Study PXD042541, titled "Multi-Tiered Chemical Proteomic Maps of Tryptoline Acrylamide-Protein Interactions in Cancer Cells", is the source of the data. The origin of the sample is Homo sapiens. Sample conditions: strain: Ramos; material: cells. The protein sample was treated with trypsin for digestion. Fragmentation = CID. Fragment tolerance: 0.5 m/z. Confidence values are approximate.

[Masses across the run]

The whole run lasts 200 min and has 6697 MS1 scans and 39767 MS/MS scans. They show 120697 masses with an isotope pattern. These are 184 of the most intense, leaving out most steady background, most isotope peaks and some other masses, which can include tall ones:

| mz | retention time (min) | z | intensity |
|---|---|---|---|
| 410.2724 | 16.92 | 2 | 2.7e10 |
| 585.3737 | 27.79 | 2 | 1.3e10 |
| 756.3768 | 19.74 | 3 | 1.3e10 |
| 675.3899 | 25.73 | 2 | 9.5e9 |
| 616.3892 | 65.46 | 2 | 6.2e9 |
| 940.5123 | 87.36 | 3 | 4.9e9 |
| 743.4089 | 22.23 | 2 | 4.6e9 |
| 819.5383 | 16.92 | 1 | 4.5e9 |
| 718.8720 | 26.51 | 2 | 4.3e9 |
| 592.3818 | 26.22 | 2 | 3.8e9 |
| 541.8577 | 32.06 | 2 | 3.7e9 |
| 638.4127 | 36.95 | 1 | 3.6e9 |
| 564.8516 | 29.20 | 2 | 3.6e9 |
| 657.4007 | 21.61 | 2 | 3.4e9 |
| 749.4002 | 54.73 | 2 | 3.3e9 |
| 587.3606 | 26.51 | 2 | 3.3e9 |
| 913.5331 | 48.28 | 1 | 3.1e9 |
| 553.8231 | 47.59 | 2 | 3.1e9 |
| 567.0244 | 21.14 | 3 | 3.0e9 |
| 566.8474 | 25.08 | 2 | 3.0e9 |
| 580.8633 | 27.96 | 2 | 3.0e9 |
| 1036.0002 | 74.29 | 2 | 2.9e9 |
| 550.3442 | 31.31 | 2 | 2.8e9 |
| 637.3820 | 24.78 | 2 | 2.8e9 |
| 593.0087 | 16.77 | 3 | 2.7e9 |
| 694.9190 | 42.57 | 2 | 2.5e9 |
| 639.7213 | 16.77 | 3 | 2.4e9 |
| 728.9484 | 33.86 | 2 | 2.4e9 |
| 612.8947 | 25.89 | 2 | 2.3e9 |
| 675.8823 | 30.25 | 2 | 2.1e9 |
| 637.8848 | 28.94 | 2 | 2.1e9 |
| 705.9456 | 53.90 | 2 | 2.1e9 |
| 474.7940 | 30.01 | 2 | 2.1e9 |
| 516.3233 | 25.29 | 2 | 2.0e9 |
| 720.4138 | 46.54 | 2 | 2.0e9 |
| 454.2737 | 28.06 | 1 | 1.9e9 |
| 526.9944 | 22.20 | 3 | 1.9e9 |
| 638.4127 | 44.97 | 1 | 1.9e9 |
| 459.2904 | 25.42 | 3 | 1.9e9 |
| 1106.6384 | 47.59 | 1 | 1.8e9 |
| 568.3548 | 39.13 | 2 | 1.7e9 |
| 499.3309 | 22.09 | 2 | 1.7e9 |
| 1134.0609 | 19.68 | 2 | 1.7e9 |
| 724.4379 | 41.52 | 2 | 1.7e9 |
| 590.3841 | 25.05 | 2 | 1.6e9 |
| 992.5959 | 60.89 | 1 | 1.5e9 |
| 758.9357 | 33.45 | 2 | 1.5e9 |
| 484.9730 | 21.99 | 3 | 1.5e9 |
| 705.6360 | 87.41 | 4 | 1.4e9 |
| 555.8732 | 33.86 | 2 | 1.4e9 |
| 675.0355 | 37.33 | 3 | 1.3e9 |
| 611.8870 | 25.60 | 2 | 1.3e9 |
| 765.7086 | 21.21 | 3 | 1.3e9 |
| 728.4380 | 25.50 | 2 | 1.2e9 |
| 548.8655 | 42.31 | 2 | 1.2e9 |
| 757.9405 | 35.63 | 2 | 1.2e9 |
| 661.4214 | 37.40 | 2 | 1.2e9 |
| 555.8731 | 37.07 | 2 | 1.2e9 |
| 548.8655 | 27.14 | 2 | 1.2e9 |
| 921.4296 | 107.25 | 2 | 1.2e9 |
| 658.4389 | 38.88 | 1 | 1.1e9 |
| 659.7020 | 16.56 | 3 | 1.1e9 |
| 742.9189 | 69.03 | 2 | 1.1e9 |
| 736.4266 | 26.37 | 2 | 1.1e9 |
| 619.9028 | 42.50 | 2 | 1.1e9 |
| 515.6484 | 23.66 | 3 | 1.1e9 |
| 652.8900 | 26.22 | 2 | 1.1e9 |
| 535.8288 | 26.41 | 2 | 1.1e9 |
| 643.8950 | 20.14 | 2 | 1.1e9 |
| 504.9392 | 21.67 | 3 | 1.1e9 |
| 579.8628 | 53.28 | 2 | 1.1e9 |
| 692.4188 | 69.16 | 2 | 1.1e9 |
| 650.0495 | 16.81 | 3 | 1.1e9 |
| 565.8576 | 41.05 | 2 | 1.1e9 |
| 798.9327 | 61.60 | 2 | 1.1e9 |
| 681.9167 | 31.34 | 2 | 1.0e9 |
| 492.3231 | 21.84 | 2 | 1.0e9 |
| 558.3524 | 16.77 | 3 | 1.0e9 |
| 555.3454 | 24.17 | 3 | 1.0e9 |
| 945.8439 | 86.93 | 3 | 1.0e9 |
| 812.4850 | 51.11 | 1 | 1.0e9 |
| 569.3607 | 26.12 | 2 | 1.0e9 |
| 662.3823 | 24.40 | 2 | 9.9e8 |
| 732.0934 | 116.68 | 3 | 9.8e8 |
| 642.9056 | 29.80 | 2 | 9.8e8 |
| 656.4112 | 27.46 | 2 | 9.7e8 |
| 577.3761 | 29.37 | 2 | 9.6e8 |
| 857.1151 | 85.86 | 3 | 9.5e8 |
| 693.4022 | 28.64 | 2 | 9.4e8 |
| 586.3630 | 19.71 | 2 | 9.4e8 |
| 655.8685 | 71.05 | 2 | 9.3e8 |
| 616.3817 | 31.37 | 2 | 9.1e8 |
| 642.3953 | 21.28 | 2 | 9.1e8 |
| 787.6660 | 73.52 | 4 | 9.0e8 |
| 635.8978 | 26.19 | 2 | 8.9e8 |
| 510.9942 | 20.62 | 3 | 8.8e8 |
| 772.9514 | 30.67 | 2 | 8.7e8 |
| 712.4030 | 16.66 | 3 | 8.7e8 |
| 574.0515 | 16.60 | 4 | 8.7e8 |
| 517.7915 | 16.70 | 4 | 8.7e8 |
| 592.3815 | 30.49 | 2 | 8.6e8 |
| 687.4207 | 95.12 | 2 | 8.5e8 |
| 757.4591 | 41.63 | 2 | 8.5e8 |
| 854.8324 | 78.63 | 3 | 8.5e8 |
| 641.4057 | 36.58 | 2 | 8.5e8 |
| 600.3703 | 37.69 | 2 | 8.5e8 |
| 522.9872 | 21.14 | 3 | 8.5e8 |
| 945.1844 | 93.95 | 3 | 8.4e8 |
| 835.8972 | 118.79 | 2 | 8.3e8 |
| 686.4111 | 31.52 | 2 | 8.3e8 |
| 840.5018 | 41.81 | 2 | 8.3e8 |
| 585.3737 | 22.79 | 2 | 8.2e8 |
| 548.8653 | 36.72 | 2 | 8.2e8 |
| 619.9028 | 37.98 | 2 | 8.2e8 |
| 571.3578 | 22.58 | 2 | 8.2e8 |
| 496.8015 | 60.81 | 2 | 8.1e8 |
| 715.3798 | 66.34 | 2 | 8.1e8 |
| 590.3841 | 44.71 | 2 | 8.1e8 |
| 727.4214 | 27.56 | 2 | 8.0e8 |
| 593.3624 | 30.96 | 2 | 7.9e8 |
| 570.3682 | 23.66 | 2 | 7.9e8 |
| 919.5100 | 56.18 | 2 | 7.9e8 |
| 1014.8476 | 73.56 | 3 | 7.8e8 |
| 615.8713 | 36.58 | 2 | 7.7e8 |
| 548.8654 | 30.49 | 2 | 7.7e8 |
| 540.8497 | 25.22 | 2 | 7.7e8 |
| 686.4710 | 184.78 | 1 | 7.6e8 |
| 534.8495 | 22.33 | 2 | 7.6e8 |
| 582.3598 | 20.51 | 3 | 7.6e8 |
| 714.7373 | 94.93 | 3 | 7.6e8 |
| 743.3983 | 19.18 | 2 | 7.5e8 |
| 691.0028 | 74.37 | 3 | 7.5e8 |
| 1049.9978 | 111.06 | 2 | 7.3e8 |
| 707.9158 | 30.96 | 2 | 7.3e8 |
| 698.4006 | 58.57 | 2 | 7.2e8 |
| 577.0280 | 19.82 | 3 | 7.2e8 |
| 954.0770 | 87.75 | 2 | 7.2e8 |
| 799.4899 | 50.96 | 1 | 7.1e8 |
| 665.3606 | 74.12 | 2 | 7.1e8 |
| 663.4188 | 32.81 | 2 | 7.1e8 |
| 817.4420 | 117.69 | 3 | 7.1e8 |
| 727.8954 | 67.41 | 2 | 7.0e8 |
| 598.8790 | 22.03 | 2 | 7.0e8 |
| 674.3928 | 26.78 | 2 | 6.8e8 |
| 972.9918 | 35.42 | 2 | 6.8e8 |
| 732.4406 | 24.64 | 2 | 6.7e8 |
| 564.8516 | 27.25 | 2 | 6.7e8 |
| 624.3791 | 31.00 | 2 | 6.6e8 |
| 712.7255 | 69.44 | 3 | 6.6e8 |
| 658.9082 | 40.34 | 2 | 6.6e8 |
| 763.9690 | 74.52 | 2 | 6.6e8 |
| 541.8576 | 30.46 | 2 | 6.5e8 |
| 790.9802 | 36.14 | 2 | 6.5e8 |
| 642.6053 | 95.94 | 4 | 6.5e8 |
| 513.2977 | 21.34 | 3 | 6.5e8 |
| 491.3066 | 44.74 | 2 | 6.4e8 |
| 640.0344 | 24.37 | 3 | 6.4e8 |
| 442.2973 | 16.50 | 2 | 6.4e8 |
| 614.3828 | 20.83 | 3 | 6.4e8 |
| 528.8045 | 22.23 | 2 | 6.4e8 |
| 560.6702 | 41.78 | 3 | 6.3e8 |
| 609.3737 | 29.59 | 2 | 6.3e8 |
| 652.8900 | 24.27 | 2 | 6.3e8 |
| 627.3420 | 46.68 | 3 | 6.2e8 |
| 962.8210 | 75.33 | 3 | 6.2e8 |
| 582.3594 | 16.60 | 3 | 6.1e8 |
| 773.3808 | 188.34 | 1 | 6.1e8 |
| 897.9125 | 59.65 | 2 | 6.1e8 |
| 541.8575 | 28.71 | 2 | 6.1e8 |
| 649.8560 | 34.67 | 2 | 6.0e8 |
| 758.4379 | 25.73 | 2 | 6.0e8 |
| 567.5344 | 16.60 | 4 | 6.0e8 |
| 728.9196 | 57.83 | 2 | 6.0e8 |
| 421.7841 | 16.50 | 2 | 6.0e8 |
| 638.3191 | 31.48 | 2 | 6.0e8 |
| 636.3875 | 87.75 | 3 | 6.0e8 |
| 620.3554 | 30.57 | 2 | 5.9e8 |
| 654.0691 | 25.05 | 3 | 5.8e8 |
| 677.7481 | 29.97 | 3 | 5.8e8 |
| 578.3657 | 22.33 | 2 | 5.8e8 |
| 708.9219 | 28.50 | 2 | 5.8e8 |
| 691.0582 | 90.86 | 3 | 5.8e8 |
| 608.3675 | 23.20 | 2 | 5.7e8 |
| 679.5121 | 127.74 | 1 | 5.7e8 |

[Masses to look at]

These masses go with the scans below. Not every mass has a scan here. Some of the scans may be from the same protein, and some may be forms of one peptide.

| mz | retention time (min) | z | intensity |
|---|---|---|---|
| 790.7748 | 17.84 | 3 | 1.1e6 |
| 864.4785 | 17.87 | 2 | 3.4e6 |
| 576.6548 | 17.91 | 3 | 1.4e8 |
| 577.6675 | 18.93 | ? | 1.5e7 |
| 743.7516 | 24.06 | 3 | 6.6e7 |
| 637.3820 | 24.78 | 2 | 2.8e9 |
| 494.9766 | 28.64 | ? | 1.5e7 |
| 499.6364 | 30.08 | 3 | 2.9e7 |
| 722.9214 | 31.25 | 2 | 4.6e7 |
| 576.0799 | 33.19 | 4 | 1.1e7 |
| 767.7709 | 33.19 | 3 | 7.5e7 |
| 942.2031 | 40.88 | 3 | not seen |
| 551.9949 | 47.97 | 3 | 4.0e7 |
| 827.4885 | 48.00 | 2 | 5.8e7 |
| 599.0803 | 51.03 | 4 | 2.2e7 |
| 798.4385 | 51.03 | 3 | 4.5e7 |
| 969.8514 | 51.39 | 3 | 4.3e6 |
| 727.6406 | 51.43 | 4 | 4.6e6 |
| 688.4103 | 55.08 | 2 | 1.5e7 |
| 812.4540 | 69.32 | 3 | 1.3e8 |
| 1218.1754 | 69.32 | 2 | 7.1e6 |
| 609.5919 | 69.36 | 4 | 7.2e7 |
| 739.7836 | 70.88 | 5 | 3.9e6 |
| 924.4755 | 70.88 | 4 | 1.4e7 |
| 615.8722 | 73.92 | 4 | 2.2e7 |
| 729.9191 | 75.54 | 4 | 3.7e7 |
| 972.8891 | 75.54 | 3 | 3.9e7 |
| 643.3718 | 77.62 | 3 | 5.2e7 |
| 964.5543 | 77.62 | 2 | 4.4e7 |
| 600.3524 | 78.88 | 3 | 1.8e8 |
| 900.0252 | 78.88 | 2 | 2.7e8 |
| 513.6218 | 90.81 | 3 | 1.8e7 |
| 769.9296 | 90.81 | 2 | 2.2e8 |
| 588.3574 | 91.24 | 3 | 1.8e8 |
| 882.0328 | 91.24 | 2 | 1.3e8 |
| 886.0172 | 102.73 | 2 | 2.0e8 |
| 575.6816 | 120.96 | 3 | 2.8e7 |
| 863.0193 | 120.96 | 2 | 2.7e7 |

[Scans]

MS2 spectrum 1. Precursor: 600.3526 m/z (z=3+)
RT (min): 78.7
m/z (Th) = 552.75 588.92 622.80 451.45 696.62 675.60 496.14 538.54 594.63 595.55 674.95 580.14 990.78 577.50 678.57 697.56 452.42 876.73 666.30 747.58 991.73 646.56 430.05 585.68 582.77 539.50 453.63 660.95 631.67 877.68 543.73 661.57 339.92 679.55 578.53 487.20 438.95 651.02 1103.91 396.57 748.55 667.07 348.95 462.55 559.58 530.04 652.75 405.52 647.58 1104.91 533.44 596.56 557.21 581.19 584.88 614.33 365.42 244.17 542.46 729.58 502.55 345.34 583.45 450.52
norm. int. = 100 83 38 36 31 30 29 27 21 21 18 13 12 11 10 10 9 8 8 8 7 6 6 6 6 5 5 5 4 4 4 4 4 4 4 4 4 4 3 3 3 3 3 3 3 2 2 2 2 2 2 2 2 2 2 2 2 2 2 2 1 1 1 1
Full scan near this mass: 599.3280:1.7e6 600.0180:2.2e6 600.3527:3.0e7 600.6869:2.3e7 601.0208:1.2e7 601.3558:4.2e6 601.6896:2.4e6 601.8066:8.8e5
Suggested sequence: (+304.21)-LDLTENLTGSK(+304.21) - 0.99
Peak annotations: {"y4²⁺": 348.95, "y5²⁺": 405.52, "b5-H2O²⁺": 430.05, "b5²⁺": 438.95, "y1": 451.45, "y1 iso1": 452.42, "y6²⁺": 462.55, "b6²⁺": 496.14, "b2": 533.44, "y2": 538.54, "y2 iso1": 539.50, "b7²⁺": 552.75, "y8²⁺ or y3-H2O": 577.50, "y3": 595.55, "y3 iso1": 596.56, "b9-H2O²⁺": 622.80, "b9²⁺": 631.67, "b3": 646.56, "b3 iso1": 647.58, "b10-H2O²⁺": 666.30, "b10²⁺": 674.95, "y4-H2O": 678.57, "y4": 696.62, "y4 iso1": 697.56, "b4": 747.58, "b4 iso1": 748.55, "b5": 876.73, "b5 iso1": 877.68, "b6": 990.78, "b6 iso1": 991.73, "b7": 1103.91, "b7 iso1": 1104.91}

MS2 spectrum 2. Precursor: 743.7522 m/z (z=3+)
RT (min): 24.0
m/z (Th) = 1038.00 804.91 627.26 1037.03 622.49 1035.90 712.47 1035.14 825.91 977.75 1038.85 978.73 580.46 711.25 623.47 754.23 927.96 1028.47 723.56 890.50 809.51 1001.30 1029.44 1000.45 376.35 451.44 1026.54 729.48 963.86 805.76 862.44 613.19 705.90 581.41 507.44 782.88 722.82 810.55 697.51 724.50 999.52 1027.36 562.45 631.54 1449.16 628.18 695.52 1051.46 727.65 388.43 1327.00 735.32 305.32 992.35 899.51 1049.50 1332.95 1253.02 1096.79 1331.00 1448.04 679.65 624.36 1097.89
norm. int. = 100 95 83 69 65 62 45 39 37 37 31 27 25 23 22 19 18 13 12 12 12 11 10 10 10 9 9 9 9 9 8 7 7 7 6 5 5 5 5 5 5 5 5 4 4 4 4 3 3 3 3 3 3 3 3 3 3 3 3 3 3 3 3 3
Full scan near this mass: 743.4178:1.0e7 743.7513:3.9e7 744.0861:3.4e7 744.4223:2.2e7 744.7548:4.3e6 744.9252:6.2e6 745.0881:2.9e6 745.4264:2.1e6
Suggested sequence: (+304.21)-AMDTPK(+304.21)PAGGDEK(+304.21) - 0.99
Peak annotations: {"b1": 376.35, "y1": 451.44, "b2": 507.44, "y2-H2O": 562.45, "y2": 580.46, "y2 iso1": 581.41, "b3": 622.49, "b3 iso1": 623.47, "b6²⁺": 627.26, "y3": 695.52, "b8²⁺": 711.25, "b4": 723.56, "b4 iso1": 724.50, "y9²⁺": 754.23, "y10²⁺": 804.91, "y5": 809.51, "y5 iso1": 810.55, "b11²⁺": 825.91, "y11²⁺": 862.44, "y12²⁺": 927.96, "y7": 977.75, "y7 iso1": 978.73, "b7-NH3": 1332.95}

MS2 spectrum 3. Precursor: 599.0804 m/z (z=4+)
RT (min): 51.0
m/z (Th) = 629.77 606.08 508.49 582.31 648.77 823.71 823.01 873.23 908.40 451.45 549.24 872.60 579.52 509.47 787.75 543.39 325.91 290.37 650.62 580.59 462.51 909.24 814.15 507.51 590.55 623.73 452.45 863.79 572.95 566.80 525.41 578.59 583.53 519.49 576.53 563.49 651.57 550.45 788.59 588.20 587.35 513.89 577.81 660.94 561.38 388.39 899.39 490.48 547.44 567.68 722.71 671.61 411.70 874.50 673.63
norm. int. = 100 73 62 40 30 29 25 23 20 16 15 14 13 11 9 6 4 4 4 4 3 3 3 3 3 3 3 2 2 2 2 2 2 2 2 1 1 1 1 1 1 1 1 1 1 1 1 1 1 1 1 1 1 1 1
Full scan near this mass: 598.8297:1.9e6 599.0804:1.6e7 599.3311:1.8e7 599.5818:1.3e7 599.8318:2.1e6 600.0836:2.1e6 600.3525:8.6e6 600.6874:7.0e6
Suggested sequence: (+304.21)-ELFQTPGHTEEAVAAGK(+304.21) - 0.99
Peak annotations: {"y3²⁺": 290.37, "y4²⁺": 325.91, "y1": 451.45, "y1 iso1": 452.45, "y2": 508.49, "y2 iso1": 509.47, "y3": 579.52, "y3 iso1": 580.59, "y9²⁺": 590.55, "y4": 650.62, "y4 iso1": 651.57, "b11²⁺": 787.75, "b12-H2O²⁺": 814.15, "b12²⁺": 823.01, "b13-H2O²⁺": 863.79, "b13²⁺": 872.60, "b14²⁺": 908.40}

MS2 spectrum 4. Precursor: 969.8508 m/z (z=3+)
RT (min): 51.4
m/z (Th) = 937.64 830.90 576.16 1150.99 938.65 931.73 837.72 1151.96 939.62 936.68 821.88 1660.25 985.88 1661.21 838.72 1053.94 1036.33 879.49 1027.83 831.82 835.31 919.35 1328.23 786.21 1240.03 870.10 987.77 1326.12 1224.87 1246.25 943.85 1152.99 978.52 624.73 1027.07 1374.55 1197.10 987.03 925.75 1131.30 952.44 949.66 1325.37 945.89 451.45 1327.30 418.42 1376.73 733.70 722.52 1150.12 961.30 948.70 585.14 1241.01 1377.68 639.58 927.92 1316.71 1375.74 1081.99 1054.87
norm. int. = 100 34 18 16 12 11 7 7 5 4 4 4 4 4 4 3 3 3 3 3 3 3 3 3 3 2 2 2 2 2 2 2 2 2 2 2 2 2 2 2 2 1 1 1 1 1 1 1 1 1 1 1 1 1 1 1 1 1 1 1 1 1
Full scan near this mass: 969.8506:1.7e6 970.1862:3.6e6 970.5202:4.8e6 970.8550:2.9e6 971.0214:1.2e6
Suggested sequence: (+304.21)-IAC(+57.02)K(+304.21)S(+79.97)PPPESVDTPTSTK(+304.21) - 0.90
Peak annotations: {"b5-H3PO4²⁺": 576.16, "b9-H3PO4²⁺": 786.21, "y13-H2O²⁺": 821.88, "y13²⁺": 830.90, "b9²⁺": 835.31, "y5": 837.72, "y5 iso1": 838.72, "b11-H3PO4²⁺": 879.49, "b11-H2O²⁺": 919.35, "b12-H3PO4²⁺": 936.68, "parent-H3PO4³⁺": 937.64, "b12²⁺": 985.88, "y7": 1053.94, "y7 iso1": 1054.87, "b5-H3PO4": 1150.99, "b5-H3PO4 iso1": 1151.96, "y9": 1240.03, "y9 iso1": 1241.01, "y13": 1660.25, "y13 iso1": 1661.21}

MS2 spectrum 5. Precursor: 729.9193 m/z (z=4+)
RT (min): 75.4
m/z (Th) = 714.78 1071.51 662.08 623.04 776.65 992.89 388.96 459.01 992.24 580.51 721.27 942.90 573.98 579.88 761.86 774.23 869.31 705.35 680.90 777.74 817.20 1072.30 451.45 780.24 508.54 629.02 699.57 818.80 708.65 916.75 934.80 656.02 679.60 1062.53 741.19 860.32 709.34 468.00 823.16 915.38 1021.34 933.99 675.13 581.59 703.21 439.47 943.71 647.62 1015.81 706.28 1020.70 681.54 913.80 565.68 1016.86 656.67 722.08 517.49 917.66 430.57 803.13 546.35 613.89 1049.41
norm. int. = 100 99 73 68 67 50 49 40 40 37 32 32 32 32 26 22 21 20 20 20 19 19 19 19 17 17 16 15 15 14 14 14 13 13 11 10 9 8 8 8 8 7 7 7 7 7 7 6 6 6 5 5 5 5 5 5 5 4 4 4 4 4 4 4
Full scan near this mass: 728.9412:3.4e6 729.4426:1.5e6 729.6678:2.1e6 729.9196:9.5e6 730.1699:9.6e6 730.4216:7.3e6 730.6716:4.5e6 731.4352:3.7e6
Suggested sequence: (+304.21)-AAVGEEK(+304.21)DINTFVGTPVEK(+304.21) - 0.99
Peak annotations: {"y4²⁺": 388.96, "y5²⁺": 439.47, "y1": 451.45, "y6²⁺": 468.00, "y7²⁺": 517.49, "b3": 546.35, "y2": 580.51, "y2 iso1": 581.59, "b7²⁺": 647.62, "y3": 679.60, "b8²⁺": 705.35, "b9²⁺": 761.86, "y4": 776.65, "y4 iso1": 777.74, "b10²⁺": 818.80, "b11-H2O²⁺": 860.32, "b11²⁺": 869.31, "y6-H2O": 916.75, "y6": 934.80, "b12²⁺": 942.90, "b13²⁺": 992.24, "y7-H2O": 1015.81, "y7-H2O iso1": 1016.86, "b14²⁺": 1020.70, "b15²⁺": 1071.51}

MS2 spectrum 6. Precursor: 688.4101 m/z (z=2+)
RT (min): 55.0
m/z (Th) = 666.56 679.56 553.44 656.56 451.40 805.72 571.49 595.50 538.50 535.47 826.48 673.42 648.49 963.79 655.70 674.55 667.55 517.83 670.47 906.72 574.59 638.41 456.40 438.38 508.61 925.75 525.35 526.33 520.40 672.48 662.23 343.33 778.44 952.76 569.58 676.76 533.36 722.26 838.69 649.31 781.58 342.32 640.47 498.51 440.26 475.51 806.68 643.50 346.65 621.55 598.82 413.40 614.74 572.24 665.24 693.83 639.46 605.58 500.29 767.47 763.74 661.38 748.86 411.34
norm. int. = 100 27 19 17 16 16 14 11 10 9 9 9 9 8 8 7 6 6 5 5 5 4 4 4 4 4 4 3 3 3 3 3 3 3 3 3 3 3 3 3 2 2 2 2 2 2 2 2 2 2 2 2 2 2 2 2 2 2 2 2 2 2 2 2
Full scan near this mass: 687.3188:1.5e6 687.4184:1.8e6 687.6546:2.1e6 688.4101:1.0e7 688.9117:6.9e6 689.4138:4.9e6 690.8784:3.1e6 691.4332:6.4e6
Suggested sequence: LDLAGTLPGSK(+304.21) - 0.99
Peak annotations: {"b3": 342.32, "b4": 413.40, "y1": 451.40, "y2": 538.50, "b6-H2O": 553.44, "b6": 571.49, "y3": 595.50, "a7": 656.56, "b7-H2O": 666.56, "b7-H2O iso1": 667.55, "parent-H2O²⁺": 679.56, "b8": 781.58, "y5": 805.72, "y5 iso1": 806.68, "b9": 838.69, "y6": 906.72, "b10": 925.75, "y7": 963.79}

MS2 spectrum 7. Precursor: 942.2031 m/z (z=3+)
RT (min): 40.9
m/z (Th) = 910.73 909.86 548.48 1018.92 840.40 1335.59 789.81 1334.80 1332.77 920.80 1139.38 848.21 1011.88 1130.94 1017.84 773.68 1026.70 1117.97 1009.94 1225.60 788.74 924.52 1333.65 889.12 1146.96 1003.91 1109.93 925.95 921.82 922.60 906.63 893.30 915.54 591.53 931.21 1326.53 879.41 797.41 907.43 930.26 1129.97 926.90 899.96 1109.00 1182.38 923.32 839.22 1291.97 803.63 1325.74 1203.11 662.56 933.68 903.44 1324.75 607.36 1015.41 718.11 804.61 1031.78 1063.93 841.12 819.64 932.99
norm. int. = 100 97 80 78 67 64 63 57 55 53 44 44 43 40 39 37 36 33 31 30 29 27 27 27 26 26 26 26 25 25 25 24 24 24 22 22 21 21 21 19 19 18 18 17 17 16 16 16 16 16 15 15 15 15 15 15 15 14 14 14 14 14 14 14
Suggested sequence: no reliable match

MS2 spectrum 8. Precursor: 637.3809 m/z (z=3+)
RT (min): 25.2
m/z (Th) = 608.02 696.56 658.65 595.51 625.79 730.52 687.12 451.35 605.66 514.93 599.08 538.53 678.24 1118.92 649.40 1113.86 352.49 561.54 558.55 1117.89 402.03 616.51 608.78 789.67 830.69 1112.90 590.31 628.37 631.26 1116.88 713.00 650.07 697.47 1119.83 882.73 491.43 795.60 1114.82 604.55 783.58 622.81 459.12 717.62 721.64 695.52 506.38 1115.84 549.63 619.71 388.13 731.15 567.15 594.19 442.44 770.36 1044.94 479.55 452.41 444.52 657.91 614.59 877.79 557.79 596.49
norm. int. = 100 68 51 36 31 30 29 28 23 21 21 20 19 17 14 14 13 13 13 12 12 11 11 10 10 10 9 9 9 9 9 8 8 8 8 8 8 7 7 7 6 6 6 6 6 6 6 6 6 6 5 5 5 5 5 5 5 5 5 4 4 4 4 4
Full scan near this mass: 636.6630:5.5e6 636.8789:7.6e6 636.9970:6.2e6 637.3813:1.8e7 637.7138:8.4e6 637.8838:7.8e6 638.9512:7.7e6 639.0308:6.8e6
Suggested sequence: QK(+304.21)LDPAASVTGSK(+304.21) - 0.98
Peak annotations: {"y1": 451.35, "y1 iso1": 452.41, "b6²⁺": 479.55, "b7²⁺": 514.93, "y2": 538.53, "b8²⁺": 558.55, "b2": 561.54, "y3": 595.51, "y3 iso1": 596.49, "b9-H2O²⁺": 599.08, "b9²⁺": 608.02, "b10²⁺": 658.65, "b11-H2O²⁺": 678.24, "b11²⁺": 687.12, "y4": 696.56, "y4 iso1": 697.47, "b12²⁺": 730.52, "b4": 789.67, "y5": 795.60}

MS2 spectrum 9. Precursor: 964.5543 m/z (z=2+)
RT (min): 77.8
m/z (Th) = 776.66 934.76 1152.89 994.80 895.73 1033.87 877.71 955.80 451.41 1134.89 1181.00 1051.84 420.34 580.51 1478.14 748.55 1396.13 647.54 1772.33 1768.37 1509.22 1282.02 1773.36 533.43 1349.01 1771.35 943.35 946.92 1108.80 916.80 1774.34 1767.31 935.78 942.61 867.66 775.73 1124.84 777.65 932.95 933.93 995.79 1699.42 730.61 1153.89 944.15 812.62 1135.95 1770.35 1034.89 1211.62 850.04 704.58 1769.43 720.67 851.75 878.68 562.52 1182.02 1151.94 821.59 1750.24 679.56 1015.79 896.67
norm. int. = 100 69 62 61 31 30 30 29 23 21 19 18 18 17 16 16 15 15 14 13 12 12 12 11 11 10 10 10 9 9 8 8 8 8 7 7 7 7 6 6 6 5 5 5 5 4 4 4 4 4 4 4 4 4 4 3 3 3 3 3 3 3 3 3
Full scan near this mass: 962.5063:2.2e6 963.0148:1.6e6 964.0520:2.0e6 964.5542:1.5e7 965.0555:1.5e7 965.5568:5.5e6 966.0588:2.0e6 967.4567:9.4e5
Relative to scan 5, this peptide measures about 988.55 Da lighter. Recurring here: scan 5's y1, y2, y3, y4 and y6.
Suggested sequence: (+304.21)-DINTFVGTPVEK(+304.21) - 0.99
Peak annotations: {"b1": 420.34, "y1": 451.41, "b2": 533.43, "y2-H2O": 562.52, "y2": 580.51, "b3": 647.54, "y3": 679.56, "a4": 720.67, "b4-H2O": 730.61, "b4": 748.55, "y4": 776.66, "y4 iso1": 777.65, "a5": 867.66, "y5 or b5-H2O": 877.71, "b5": 895.73, "b5 iso1": 896.67, "y6-H2O": 916.80, "y6": 934.76, "y6 iso1": 935.78, "parent-H2O²⁺": 955.80, "b6": 994.80, "b6 iso1": 995.79, "y7-H2O": 1015.79, "y7": 1033.87, "b7": 1051.84, "a8": 1124.84, "b8-H2O": 1134.89, "b8": 1152.89, "b8 iso1": 1153.89, "y8": 1181.00, "y8 iso1": 1182.02, "y9": 1282.02, "b10": 1349.01, "y10": 1396.13, "b11": 1478.14, "y11": 1509.22}

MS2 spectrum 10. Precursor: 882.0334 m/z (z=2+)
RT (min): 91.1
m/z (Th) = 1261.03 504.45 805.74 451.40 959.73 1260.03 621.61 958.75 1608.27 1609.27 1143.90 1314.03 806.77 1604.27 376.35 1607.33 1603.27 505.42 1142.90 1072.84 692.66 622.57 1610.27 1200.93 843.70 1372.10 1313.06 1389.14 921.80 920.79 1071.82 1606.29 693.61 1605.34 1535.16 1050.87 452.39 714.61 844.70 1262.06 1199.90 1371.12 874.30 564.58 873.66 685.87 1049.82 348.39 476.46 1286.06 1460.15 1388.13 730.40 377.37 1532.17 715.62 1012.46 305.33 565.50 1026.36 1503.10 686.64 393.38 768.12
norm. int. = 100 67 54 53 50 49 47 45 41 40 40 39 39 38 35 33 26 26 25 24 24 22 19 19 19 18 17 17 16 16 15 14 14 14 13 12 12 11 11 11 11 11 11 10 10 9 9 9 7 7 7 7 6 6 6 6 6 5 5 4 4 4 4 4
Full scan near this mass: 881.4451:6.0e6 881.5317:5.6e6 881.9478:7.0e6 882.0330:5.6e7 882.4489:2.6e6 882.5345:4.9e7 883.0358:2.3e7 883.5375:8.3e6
Suggested sequence: (+304.21)-AQPLEDLAGLK(+304.21) - 0.99
Peak annotations: {"a1": 348.39, "b1": 376.35, "b1 iso1": 377.37, "y1": 451.40, "y1 iso1": 452.39, "a2": 476.46, "b2": 504.45, "b2 iso1": 505.42, "y2": 564.58, "y2 iso1": 565.50, "y3": 621.61, "y3 iso1": 622.57, "y4": 692.66, "y4 iso1": 693.61, "b4": 714.61, "b4 iso1": 715.62, "y5": 805.74, "b5": 843.70, "b5 iso1": 844.70, "y6": 920.79, "b6": 958.75, "y7": 1049.82, "b7": 1071.82, "b8": 1142.90, "b9": 1199.90, "y9": 1260.03, "b10": 1313.06, "y10": 1388.13}

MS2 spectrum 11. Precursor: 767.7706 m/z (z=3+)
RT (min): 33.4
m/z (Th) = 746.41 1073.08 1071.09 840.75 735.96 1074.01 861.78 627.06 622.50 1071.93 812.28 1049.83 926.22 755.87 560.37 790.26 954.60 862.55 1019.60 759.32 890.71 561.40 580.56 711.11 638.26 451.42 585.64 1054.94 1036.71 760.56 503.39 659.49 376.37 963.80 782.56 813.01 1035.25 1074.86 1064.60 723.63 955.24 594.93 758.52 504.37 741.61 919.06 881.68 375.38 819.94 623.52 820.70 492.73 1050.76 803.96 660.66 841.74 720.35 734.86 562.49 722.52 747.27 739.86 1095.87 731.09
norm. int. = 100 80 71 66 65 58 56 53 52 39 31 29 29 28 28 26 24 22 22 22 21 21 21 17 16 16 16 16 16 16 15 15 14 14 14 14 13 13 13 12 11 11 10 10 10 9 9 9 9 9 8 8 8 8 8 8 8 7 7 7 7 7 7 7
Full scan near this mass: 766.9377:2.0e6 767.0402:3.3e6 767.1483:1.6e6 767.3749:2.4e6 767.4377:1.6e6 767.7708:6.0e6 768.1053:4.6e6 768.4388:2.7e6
Suggested sequence: (+304.21)-AMDTPK(+304.21)PAVSDEK(+304.21) - 0.99
Peak annotations: {"b1": 376.37, "y1": 451.42, "y2": 580.56, "b3": 622.50, "b3 iso1": 623.52, "b6²⁺": 627.06, "b8²⁺": 711.11, "b4": 723.63, "y8²⁺": 741.61, "y4": 782.56, "y9²⁺": 790.26, "b10²⁺": 803.96, "y10²⁺": 840.75, "b11²⁺": 861.78, "y5": 881.68, "b12²⁺": 926.22, "y12²⁺": 963.80, "y7": 1049.83, "y7 iso1": 1050.76}

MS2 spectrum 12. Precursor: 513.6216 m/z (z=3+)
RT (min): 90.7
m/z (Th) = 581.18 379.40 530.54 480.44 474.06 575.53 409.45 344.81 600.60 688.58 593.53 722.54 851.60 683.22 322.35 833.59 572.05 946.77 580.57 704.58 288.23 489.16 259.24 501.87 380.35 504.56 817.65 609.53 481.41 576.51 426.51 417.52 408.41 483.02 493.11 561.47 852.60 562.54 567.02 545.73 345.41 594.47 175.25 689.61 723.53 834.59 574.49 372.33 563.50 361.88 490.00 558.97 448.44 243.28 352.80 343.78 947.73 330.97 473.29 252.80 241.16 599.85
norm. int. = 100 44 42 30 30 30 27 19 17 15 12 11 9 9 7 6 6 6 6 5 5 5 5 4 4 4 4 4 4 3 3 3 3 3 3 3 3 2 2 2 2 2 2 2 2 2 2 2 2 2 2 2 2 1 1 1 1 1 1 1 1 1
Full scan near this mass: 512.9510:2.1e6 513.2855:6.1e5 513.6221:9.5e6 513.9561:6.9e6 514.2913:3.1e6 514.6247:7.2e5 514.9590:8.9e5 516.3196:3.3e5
Suggested sequence: (+304.21)-AQALEELTGFR - 0.99
Peak annotations: {"y2": 322.35, "b4²⁺": 344.81, "y3": 379.40, "y3 iso1": 380.35, "b5²⁺": 409.45, "y7²⁺": 426.51, "b6²⁺": 474.06, "y4": 480.44, "y4 iso1": 481.41, "y8²⁺": 483.02, "b2": 504.56, "b7²⁺": 530.54, "b8-H2O²⁺": 572.05, "b3": 575.53, "b8²⁺": 581.18, "y5": 593.53, "y5 iso1": 594.47, "b9-H2O²⁺": 600.60, "b9²⁺": 609.53, "b10²⁺": 683.22, "b4": 688.58, "b4 iso1": 689.61, "y6-H2O": 704.58, "y6": 722.54, "y6 iso1": 723.53, "b5": 817.65, "y7-H2O": 833.59, "y7-H2O iso1": 834.59, "y7": 851.60, "y7 iso1": 852.60, "b6": 946.77, "b6 iso1": 947.73}

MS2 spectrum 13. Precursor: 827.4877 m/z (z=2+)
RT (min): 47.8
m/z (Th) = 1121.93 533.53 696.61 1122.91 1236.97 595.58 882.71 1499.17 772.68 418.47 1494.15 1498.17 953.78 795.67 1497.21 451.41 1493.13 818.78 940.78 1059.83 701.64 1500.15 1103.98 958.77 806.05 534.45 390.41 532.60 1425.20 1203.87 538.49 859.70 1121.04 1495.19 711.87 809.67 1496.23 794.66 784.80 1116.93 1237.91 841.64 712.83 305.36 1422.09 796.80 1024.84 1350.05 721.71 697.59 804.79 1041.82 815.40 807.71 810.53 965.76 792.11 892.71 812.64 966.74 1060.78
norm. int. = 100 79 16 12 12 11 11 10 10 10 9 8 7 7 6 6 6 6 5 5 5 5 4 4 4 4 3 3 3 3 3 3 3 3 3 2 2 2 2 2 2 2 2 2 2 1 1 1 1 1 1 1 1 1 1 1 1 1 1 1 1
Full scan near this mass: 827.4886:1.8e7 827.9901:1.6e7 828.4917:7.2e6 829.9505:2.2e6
Relative to scan 8, this peptide measures about 256.16 Da lighter. Recurring here: scan 8's y1, y2, y3, y4 and y5. Moved by the same mass: that scan's b4 to 533.53 (b2 here).
Suggested sequence: (+304.21)-LDPAASVTGSK(+304.21) - 0.99
Peak annotations: {"a1": 390.41, "b1": 418.47, "y1": 451.41, "b2": 533.53, "b2 iso1": 534.45, "y2": 538.49, "y3": 595.58, "y4": 696.61, "y4 iso1": 697.59, "b4": 701.64, "b5": 772.68, "y5": 795.67, "y5 iso1": 796.80, "parent-H2O²⁺": 818.78, "b6-H2O": 841.64, "b6": 859.70, "y6": 882.71, "b7-H2O": 940.78, "y7": 953.78, "b7": 958.77, "b8-H2O": 1041.82, "b8": 1059.83, "b8 iso1": 1060.78, "y9-H2O": 1103.98, "y9": 1121.93, "y9 iso1": 1122.91, "b10": 1203.87, "y10": 1236.97, "y10 iso1": 1237.91}

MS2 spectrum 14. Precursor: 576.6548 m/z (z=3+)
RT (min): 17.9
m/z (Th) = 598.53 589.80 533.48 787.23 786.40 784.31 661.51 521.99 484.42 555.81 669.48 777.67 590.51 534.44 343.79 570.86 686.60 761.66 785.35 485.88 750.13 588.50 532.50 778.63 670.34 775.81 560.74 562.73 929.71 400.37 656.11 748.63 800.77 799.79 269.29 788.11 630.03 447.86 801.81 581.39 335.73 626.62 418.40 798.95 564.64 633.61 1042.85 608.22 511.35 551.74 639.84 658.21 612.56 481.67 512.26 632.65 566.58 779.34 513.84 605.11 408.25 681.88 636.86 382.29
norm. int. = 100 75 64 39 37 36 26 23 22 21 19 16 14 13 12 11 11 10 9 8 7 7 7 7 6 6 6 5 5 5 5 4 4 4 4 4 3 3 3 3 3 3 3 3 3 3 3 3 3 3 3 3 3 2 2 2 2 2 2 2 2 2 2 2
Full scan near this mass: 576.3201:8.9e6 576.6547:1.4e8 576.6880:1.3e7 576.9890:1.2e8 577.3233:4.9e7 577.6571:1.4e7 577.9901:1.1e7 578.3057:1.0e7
Suggested sequence: (+304.21)-LDQPGNLPGSNRR - 0.99
Peak annotations: {"y6²⁺": 343.79, "y7²⁺": 400.37, "b1": 418.40, "y9²⁺": 485.88, "b7²⁺": 521.99, "y4": 532.50, "b2": 533.48, "y11²⁺": 598.53, "y12²⁺": 656.11, "b3": 661.51, "y6-NH3": 669.48, "y6-NH3 iso1": 670.34, "y6": 686.60, "b12²⁺": 777.67, "b6": 929.71, "b7": 1042.85}

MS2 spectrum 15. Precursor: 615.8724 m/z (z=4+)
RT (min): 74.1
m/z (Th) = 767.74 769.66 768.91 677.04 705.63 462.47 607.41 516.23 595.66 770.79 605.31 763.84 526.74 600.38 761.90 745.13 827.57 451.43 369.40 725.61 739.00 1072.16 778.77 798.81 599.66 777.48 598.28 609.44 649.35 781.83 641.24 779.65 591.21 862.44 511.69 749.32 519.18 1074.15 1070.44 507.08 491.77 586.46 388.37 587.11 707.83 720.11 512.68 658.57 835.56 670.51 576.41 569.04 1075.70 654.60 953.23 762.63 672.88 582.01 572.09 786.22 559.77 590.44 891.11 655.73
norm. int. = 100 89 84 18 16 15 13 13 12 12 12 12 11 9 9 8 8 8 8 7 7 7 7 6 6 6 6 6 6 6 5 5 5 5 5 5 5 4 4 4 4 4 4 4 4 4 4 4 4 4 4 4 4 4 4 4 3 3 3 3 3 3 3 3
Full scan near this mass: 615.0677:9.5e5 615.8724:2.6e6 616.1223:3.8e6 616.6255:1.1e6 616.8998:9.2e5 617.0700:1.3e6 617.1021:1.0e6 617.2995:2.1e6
Suggested sequence: (+304.21)-K(+304.21)ADVEEEFLALRK(+304.21) - 0.99
Peak annotations: {"y1": 451.43, "b3²⁺": 462.47, "y6²⁺": 526.74, "y2": 607.41, "b7²⁺": 705.63, "y9²⁺": 720.11, "y10²⁺": 769.66, "b9²⁺": 835.56}

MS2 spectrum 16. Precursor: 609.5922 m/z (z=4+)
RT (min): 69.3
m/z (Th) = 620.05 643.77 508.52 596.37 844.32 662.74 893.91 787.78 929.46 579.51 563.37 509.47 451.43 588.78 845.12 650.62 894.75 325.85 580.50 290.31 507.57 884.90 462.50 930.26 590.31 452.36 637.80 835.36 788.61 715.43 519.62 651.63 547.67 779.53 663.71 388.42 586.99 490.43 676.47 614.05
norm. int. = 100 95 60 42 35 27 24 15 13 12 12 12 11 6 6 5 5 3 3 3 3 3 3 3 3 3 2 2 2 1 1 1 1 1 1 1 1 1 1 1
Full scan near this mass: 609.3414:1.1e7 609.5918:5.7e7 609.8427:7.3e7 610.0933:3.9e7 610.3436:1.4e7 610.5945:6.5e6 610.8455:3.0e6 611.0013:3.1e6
Suggested sequence: (+304.21)-ELFQTPGHTEELVAAGK(+304.21) - 0.90
Peak annotations: {"y3²⁺": 290.31, "y4²⁺": 325.85, "y1": 451.43, "y1 iso1": 452.36, "y2": 508.52, "y2 iso1": 509.47, "y3": 579.51, "y3 iso1": 580.50, "y4": 650.62, "y4 iso1": 651.63, "b11²⁺": 787.78, "b12²⁺": 844.32, "b13²⁺": 893.91, "b14²⁺": 929.46}

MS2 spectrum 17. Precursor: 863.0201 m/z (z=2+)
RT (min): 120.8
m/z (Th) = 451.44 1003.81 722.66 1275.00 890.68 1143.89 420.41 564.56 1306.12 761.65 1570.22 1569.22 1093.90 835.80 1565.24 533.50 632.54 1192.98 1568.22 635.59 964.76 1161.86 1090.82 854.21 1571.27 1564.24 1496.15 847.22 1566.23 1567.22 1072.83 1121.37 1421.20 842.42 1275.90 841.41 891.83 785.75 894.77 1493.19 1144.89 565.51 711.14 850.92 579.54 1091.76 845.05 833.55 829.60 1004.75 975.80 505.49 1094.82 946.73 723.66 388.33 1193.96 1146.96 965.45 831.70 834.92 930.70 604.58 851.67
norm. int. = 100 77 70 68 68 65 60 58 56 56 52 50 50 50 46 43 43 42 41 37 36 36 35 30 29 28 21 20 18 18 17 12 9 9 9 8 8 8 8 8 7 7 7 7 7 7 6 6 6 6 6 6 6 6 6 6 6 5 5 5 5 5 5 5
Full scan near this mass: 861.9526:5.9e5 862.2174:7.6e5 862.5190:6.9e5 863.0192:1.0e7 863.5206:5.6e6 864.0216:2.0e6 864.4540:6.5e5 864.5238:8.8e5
Suggested sequence: (+304.21)-DIVEELSALK(+304.21) - 0.99
Peak annotations: {"b1": 420.41, "y1": 451.44, "a2": 505.49, "b2": 533.50, "y2": 564.56, "y2 iso1": 565.51, "a3": 604.58, "b3": 632.54, "y3": 635.59, "y4": 722.66, "y4 iso1": 723.66, "b4": 761.65, "y5": 835.80, "parent-H2O²⁺": 854.21, "b5": 890.68, "b5 iso1": 891.83, "y6-H2O": 946.73, "y6": 964.76, "a6": 975.80, "b6": 1003.81, "b6 iso1": 1004.75, "b7-H2O": 1072.83, "b7": 1090.82, "b7 iso1": 1091.76, "y7": 1093.90, "y7 iso1": 1094.82, "b8": 1161.86, "y8": 1192.98, "y8 iso1": 1193.96, "b9": 1275.00, "b9 iso1": 1275.90, "y9": 1306.12}

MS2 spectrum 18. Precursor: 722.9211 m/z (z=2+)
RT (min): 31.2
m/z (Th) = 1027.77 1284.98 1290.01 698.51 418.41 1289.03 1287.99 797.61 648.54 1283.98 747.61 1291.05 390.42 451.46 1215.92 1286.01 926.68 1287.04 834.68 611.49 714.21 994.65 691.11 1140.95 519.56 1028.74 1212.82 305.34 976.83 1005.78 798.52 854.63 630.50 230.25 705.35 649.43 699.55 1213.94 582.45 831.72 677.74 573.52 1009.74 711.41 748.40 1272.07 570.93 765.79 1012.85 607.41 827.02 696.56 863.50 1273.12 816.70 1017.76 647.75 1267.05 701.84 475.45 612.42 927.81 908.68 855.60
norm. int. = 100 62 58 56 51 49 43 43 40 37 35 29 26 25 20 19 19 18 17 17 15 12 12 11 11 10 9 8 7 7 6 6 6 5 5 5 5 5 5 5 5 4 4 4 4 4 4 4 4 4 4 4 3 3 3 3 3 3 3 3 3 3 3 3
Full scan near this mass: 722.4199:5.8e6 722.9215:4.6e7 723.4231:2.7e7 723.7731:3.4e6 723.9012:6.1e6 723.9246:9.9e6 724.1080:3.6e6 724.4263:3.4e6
Suggested sequence: (+304.21)-ITEVSC(+57.02)K(+304.21) - 0.99
Peak annotations: {"a1": 390.42, "b1": 418.41, "y1": 451.46, "b2": 519.56, "y2": 611.49, "y2 iso1": 612.42, "b3-H2O": 630.50, "b3": 648.54, "b3 iso1": 649.43, "y3": 698.51, "y3 iso1": 699.55, "parent-H2O²⁺": 714.21, "b4": 747.61, "y4": 797.61, "y4 iso1": 798.52, "b5-H2O": 816.70, "b5": 834.68, "y5-H2O": 908.68, "y5": 926.68, "y5 iso1": 927.81, "b6": 994.65, "y6-H2O": 1009.74, "y6": 1027.77, "y6 iso1": 1028.74}

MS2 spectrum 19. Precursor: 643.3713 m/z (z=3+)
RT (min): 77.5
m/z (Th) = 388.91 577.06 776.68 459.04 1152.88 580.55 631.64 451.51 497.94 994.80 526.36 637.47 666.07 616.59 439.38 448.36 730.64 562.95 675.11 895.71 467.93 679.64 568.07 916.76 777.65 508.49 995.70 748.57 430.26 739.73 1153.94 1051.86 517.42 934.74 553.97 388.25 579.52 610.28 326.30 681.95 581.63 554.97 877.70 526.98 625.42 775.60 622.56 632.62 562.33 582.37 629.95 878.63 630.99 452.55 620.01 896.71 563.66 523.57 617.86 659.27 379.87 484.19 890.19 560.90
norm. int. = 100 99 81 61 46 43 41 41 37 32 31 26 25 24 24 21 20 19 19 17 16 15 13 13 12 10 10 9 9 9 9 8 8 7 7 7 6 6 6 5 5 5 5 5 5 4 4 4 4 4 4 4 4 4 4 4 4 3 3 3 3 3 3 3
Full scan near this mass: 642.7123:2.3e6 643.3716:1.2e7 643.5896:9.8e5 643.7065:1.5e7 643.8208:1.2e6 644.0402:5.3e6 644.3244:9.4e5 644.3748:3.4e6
Same neutral mass as scan 9, at another charge and at about the same time. Shared peaks include scan 9's b6, b7, b8, y1, y2, y3, y4 and y6.
Suggested sequence: (+304.21)-DINTFVGTPVEK(+304.21) - 0.99
Peak annotations: {"y4²⁺": 388.91, "y5²⁺ or b5-H2O²⁺": 439.38, "y1": 451.51, "y1 iso1": 452.55, "y6²⁺": 467.93, "b6²⁺": 497.94, "y7-H2O²⁺": 508.49, "b7²⁺": 526.36, "b8-H2O²⁺": 568.07, "b8²⁺": 577.06, "y2": 580.55, "y2 iso1": 581.63, "b9-H2O²⁺": 616.59, "b10-H2O²⁺": 666.07, "b10²⁺": 675.11, "y3": 679.64, "b4-H2O or b11-H2O²⁺": 730.64, "b11²⁺": 739.73, "b4": 748.57, "y4": 776.68, "y4 iso1": 777.65, "b5": 895.71, "b5 iso1": 896.71, "y6-H2O": 916.76, "y6": 934.74, "b6": 994.80, "b6 iso1": 995.70, "b7": 1051.86, "b8": 1152.88, "b8 iso1": 1153.94}

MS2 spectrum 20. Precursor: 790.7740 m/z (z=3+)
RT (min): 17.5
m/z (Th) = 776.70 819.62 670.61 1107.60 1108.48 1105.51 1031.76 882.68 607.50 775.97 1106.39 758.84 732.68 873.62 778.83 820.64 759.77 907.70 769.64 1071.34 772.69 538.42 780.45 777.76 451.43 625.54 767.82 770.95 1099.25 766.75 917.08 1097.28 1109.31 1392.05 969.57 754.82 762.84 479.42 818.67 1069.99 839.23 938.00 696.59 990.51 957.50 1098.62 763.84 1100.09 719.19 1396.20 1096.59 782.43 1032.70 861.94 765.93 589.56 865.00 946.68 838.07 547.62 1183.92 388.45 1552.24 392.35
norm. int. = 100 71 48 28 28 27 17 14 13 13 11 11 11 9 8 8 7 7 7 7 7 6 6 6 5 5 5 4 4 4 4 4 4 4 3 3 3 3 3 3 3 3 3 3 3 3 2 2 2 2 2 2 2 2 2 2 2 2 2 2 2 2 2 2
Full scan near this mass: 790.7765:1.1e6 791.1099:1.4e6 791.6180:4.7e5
Suggested sequence: (+304.21)-SSQPDPDK(+304.21)NPASSK(+304.21) - 0.99
Peak annotations: {"b1": 392.35, "b2": 479.42, "y2": 538.42, "b3-H2O": 589.56, "b3": 607.50, "y3": 625.54, "y7²⁺": 670.61, "y4": 696.59, "b8²⁺": 732.68, "y9²⁺": 776.70, "b5": 819.62, "b5 iso1": 820.64, "b10²⁺": 838.07, "b11²⁺ or y11-H2O²⁺": 873.62, "y11²⁺": 882.68, "y6": 907.70, "b12²⁺": 917.08, "y12²⁺": 946.68, "b7": 1031.76, "b7 iso1": 1032.70}

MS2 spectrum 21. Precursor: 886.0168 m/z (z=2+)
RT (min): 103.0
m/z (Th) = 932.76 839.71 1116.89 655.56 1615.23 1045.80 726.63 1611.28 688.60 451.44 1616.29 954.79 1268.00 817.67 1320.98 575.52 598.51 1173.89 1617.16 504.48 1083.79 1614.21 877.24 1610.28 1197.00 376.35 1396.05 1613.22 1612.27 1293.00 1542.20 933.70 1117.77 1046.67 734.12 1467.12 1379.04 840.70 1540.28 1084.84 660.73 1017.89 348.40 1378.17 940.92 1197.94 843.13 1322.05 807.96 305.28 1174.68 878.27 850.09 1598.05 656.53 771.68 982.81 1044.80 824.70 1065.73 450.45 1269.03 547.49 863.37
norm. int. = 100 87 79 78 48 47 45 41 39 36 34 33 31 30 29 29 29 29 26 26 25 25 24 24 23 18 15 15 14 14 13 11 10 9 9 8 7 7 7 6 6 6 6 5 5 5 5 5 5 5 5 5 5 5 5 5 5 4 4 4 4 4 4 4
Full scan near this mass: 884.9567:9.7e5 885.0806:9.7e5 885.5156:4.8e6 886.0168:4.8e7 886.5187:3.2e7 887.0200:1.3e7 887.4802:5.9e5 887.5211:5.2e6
Suggested sequence: (+304.21)-AQALEDLAGFK(+304.21) - 0.50; else (+304.21)-AQAIEDLAGFK(+304.21) - 0.50
The sequence fits with Ile and with Leu.
Peak annotations (first sequence): {"a1": 348.40, "b1": 376.35, "y1": 451.44, "b2": 504.48, "a3": 547.49, "b3": 575.52, "y2": 598.51, "y3": 655.56, "y3 iso1": 656.53, "a4": 660.73, "b4": 688.60, "y4": 726.63, "b5": 817.67, "y5": 839.71, "y5 iso1": 840.70, "parent-H2O²⁺": 877.24, "b6": 932.76, "b6 iso1": 933.70, "y6": 954.79, "b7": 1045.80, "b7 iso1": 1046.67, "y7-H2O": 1065.73, "y7": 1083.79, "y7 iso1": 1084.84, "b8": 1116.89, "b8 iso1": 1117.77, "b9": 1173.89, "y8": 1197.00, "y8 iso1": 1197.94, "y9": 1268.00, "y9 iso1": 1269.03, "b10": 1320.98, "b10 iso1": 1322.05, "y10-NH3": 1379.04, "y10": 1396.05}

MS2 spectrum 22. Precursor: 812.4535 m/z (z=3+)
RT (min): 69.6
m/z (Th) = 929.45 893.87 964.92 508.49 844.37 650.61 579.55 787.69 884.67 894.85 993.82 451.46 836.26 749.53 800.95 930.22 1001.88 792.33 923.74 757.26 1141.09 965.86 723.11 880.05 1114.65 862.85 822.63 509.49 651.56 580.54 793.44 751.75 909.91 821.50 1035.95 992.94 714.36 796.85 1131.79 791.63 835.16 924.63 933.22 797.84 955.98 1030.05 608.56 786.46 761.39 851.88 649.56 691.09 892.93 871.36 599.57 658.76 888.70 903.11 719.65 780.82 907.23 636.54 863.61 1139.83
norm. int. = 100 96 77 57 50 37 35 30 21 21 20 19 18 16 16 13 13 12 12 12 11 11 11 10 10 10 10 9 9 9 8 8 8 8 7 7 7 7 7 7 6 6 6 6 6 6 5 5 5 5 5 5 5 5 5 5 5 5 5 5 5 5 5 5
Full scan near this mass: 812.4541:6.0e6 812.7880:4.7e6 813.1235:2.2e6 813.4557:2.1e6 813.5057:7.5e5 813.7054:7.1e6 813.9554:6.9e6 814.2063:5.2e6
Same neutral mass as scan 16, at another charge and at about the same time. Recurring here: scan 16's b11²⁺, b12²⁺, b13²⁺, b14²⁺, y1, y2, y3 and y4.
Suggested sequence: (+304.21)-ELFQTPGHTEELVAAGK(+304.21) - 0.99
Peak annotations: {"y1": 451.46, "y2": 508.49, "y2 iso1": 509.49, "y3": 579.55, "y3 iso1": 580.54, "y4": 650.61, "y4 iso1": 651.56, "b10²⁺": 723.11, "y5": 749.53, "y12²⁺": 757.26, "b11²⁺": 787.69, "b4": 822.63, "b12²⁺": 844.37, "y6 or y14-H2O²⁺": 862.85, "b13-H2O²⁺": 884.67, "b13²⁺": 893.87, "b5": 923.74, "b5 iso1": 924.63, "b14²⁺": 929.45, "b15²⁺": 964.92, "y16²⁺": 1001.88}

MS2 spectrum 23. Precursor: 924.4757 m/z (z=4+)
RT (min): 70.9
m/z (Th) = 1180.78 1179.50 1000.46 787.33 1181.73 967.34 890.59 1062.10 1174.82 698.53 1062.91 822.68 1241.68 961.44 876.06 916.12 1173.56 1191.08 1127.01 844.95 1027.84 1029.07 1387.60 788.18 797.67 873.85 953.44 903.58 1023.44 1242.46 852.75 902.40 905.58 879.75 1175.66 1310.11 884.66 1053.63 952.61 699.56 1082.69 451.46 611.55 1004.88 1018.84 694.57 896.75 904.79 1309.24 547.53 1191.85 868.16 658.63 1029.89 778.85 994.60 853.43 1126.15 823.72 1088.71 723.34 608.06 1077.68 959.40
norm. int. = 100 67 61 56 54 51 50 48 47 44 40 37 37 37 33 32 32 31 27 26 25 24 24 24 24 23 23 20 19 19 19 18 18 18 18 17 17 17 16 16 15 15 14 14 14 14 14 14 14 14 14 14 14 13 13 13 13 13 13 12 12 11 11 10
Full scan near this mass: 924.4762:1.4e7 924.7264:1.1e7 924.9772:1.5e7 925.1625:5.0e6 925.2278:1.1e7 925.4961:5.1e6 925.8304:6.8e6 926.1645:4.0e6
Compared with scan 18, the neutral mass is about 2250.05 Da heavier. Recurring here: that scan's y1, y2, y3, y4 and y6.
Suggested sequence: (+304.21)-ELFQTPGHTEESMTDDK(+304.21)ITEVSC(+57.02)K(+304.21) - 0.99
Peak annotations: {"y1": 451.46, "b2": 547.53, "b8²⁺": 608.06, "y2": 611.55, "b9²⁺": 658.63, "b3": 694.57, "y3": 698.53, "y3 iso1": 699.56, "b10²⁺": 723.34, "y8²⁺ or b11²⁺": 787.33, "y4": 797.67, "b4": 822.68, "b4 iso1": 823.72, "y9²⁺": 844.95, "y17³⁺": 873.85, "b18³⁺": 890.59, "b13²⁺": 896.75, "y10²⁺": 902.40, "b5-H2O": 905.58, "b15²⁺": 1004.88, "y6": 1027.84, "b7": 1077.68, "y14²⁺": 1126.15, "y15²⁺": 1191.08, "y17²⁺": 1310.11}

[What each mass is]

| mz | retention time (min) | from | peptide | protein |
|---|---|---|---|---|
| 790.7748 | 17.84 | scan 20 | (+304.21)-SSQPDPDK(+304.21)NPASSK(+304.21) | MKI67 |
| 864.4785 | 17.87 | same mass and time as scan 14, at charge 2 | (+304.21)-LDQPGNLPGSNRR | MKI67 |
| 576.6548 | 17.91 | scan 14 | (+304.21)-LDQPGNLPGSNRR | MKI67 |
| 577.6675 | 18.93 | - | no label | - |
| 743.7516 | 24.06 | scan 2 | (+304.21)-AMDTPK(+304.21)PAGGDEK(+304.21) | MKI67 |
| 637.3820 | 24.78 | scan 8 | QK(+304.21)LDPAASVTGSK(+304.21) | MKI67 |
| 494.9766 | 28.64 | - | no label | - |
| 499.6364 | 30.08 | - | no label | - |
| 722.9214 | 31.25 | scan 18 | (+304.21)-ITEVSC(+57.02)K(+304.21) | MKI67 |
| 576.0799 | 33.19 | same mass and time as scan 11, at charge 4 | (+304.21)-AMDTPK(+304.21)PAVSDEK(+304.21) | MKI67 |
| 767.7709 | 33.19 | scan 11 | (+304.21)-AMDTPK(+304.21)PAVSDEK(+304.21) | MKI67 |
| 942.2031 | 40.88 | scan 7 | no label | - |
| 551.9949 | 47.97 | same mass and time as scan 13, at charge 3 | (+304.21)-LDPAASVTGSK(+304.21) | MKI67 |
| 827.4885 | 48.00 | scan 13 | (+304.21)-LDPAASVTGSK(+304.21) | MKI67 |
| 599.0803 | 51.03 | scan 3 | (+304.21)-ELFQTPGHTEEAVAAGK(+304.21) | MKI67 |
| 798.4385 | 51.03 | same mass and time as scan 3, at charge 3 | (+304.21)-ELFQTPGHTEEAVAAGK(+304.21) | MKI67 |
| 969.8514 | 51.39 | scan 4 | (+304.21)-IAC(+57.02)K(+304.21)S(+79.97)PPPESVDTPTSTK(+304.21) | MKI67 |
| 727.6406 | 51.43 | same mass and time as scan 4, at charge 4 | (+304.21)-IAC(+57.02)K(+304.21)S(+79.97)PPPESVDTPTSTK(+304.21) | MKI67 |
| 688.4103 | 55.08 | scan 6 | LDLAGTLPGSK(+304.21) | MKI67 |
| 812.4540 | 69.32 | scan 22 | (+304.21)-ELFQTPGHTEELVAAGK(+304.21) | MKI67 |
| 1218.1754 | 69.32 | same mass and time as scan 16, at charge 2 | (+304.21)-ELFQTPGHTEELVAAGK(+304.21) | MKI67 |
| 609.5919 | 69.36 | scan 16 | (+304.21)-ELFQTPGHTEELVAAGK(+304.21) | MKI67 |
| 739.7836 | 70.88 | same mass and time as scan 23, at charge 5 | (+304.21)-ELFQTPGHTEESMTDDK(+304.21)ITEVSC(+57.02)K(+304.21) | MKI67 |
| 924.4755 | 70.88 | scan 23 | (+304.21)-ELFQTPGHTEESMTDDK(+304.21)ITEVSC(+57.02)K(+304.21) | MKI67 |
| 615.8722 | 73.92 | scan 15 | (+304.21)-K(+304.21)ADVEEEFLALRK(+304.21) | MKI67 |
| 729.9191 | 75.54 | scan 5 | (+304.21)-AAVGEEK(+304.21)DINTFVGTPVEK(+304.21) | MKI67 |
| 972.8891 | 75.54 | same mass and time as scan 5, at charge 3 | (+304.21)-AAVGEEK(+304.21)DINTFVGTPVEK(+304.21) | MKI67 |
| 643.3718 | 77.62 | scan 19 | (+304.21)-DINTFVGTPVEK(+304.21) | MKI67 |
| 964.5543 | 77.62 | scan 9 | (+304.21)-DINTFVGTPVEK(+304.21) | MKI67 |
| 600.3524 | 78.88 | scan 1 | (+304.21)-LDLTENLTGSK(+304.21) | MKI67 |
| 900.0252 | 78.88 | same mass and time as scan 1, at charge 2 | (+304.21)-LDLTENLTGSK(+304.21) | MKI67 |
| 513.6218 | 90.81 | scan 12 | (+304.21)-AQALEELTGFR | MKI67 |
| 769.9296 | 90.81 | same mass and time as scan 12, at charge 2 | (+304.21)-AQALEELTGFR | MKI67 |
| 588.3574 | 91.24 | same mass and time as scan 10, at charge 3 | (+304.21)-AQPLEDLAGLK(+304.21) | MKI67 |
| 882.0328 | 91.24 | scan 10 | (+304.21)-AQPLEDLAGLK(+304.21) | MKI67 |
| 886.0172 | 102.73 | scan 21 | (+304.21)-AQALEDLAGFK(+304.21) (I or L uncertain) | MKI67 |
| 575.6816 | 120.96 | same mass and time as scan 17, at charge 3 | (+304.21)-DIVEELSALK(+304.21) | MKI67 |
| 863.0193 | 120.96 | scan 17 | (+304.21)-DIVEELSALK(+304.21) | MKI67 |

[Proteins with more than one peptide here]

- Scans 1, 2, 3, 4, 5, 6, 8, 9, 10, 11, 12, 13, 14, 15, 16, 17, 18, 19, 20, 21, 22 and 23: 20 peptides of Proliferation marker protein Ki-67 (MKI67, P46013). These scans cover residues 1127-1144, 1153-1165, 1198-1208, 1218-1245, 1320-1330, 1351-1367, 1440-1452, 1461-1471, 1617-1630, 1806-1818, 1826-1836, 1909-1927, 1959-1982, 2129-2138, 2265-2277 and 2386-2398 of its 3256 residues.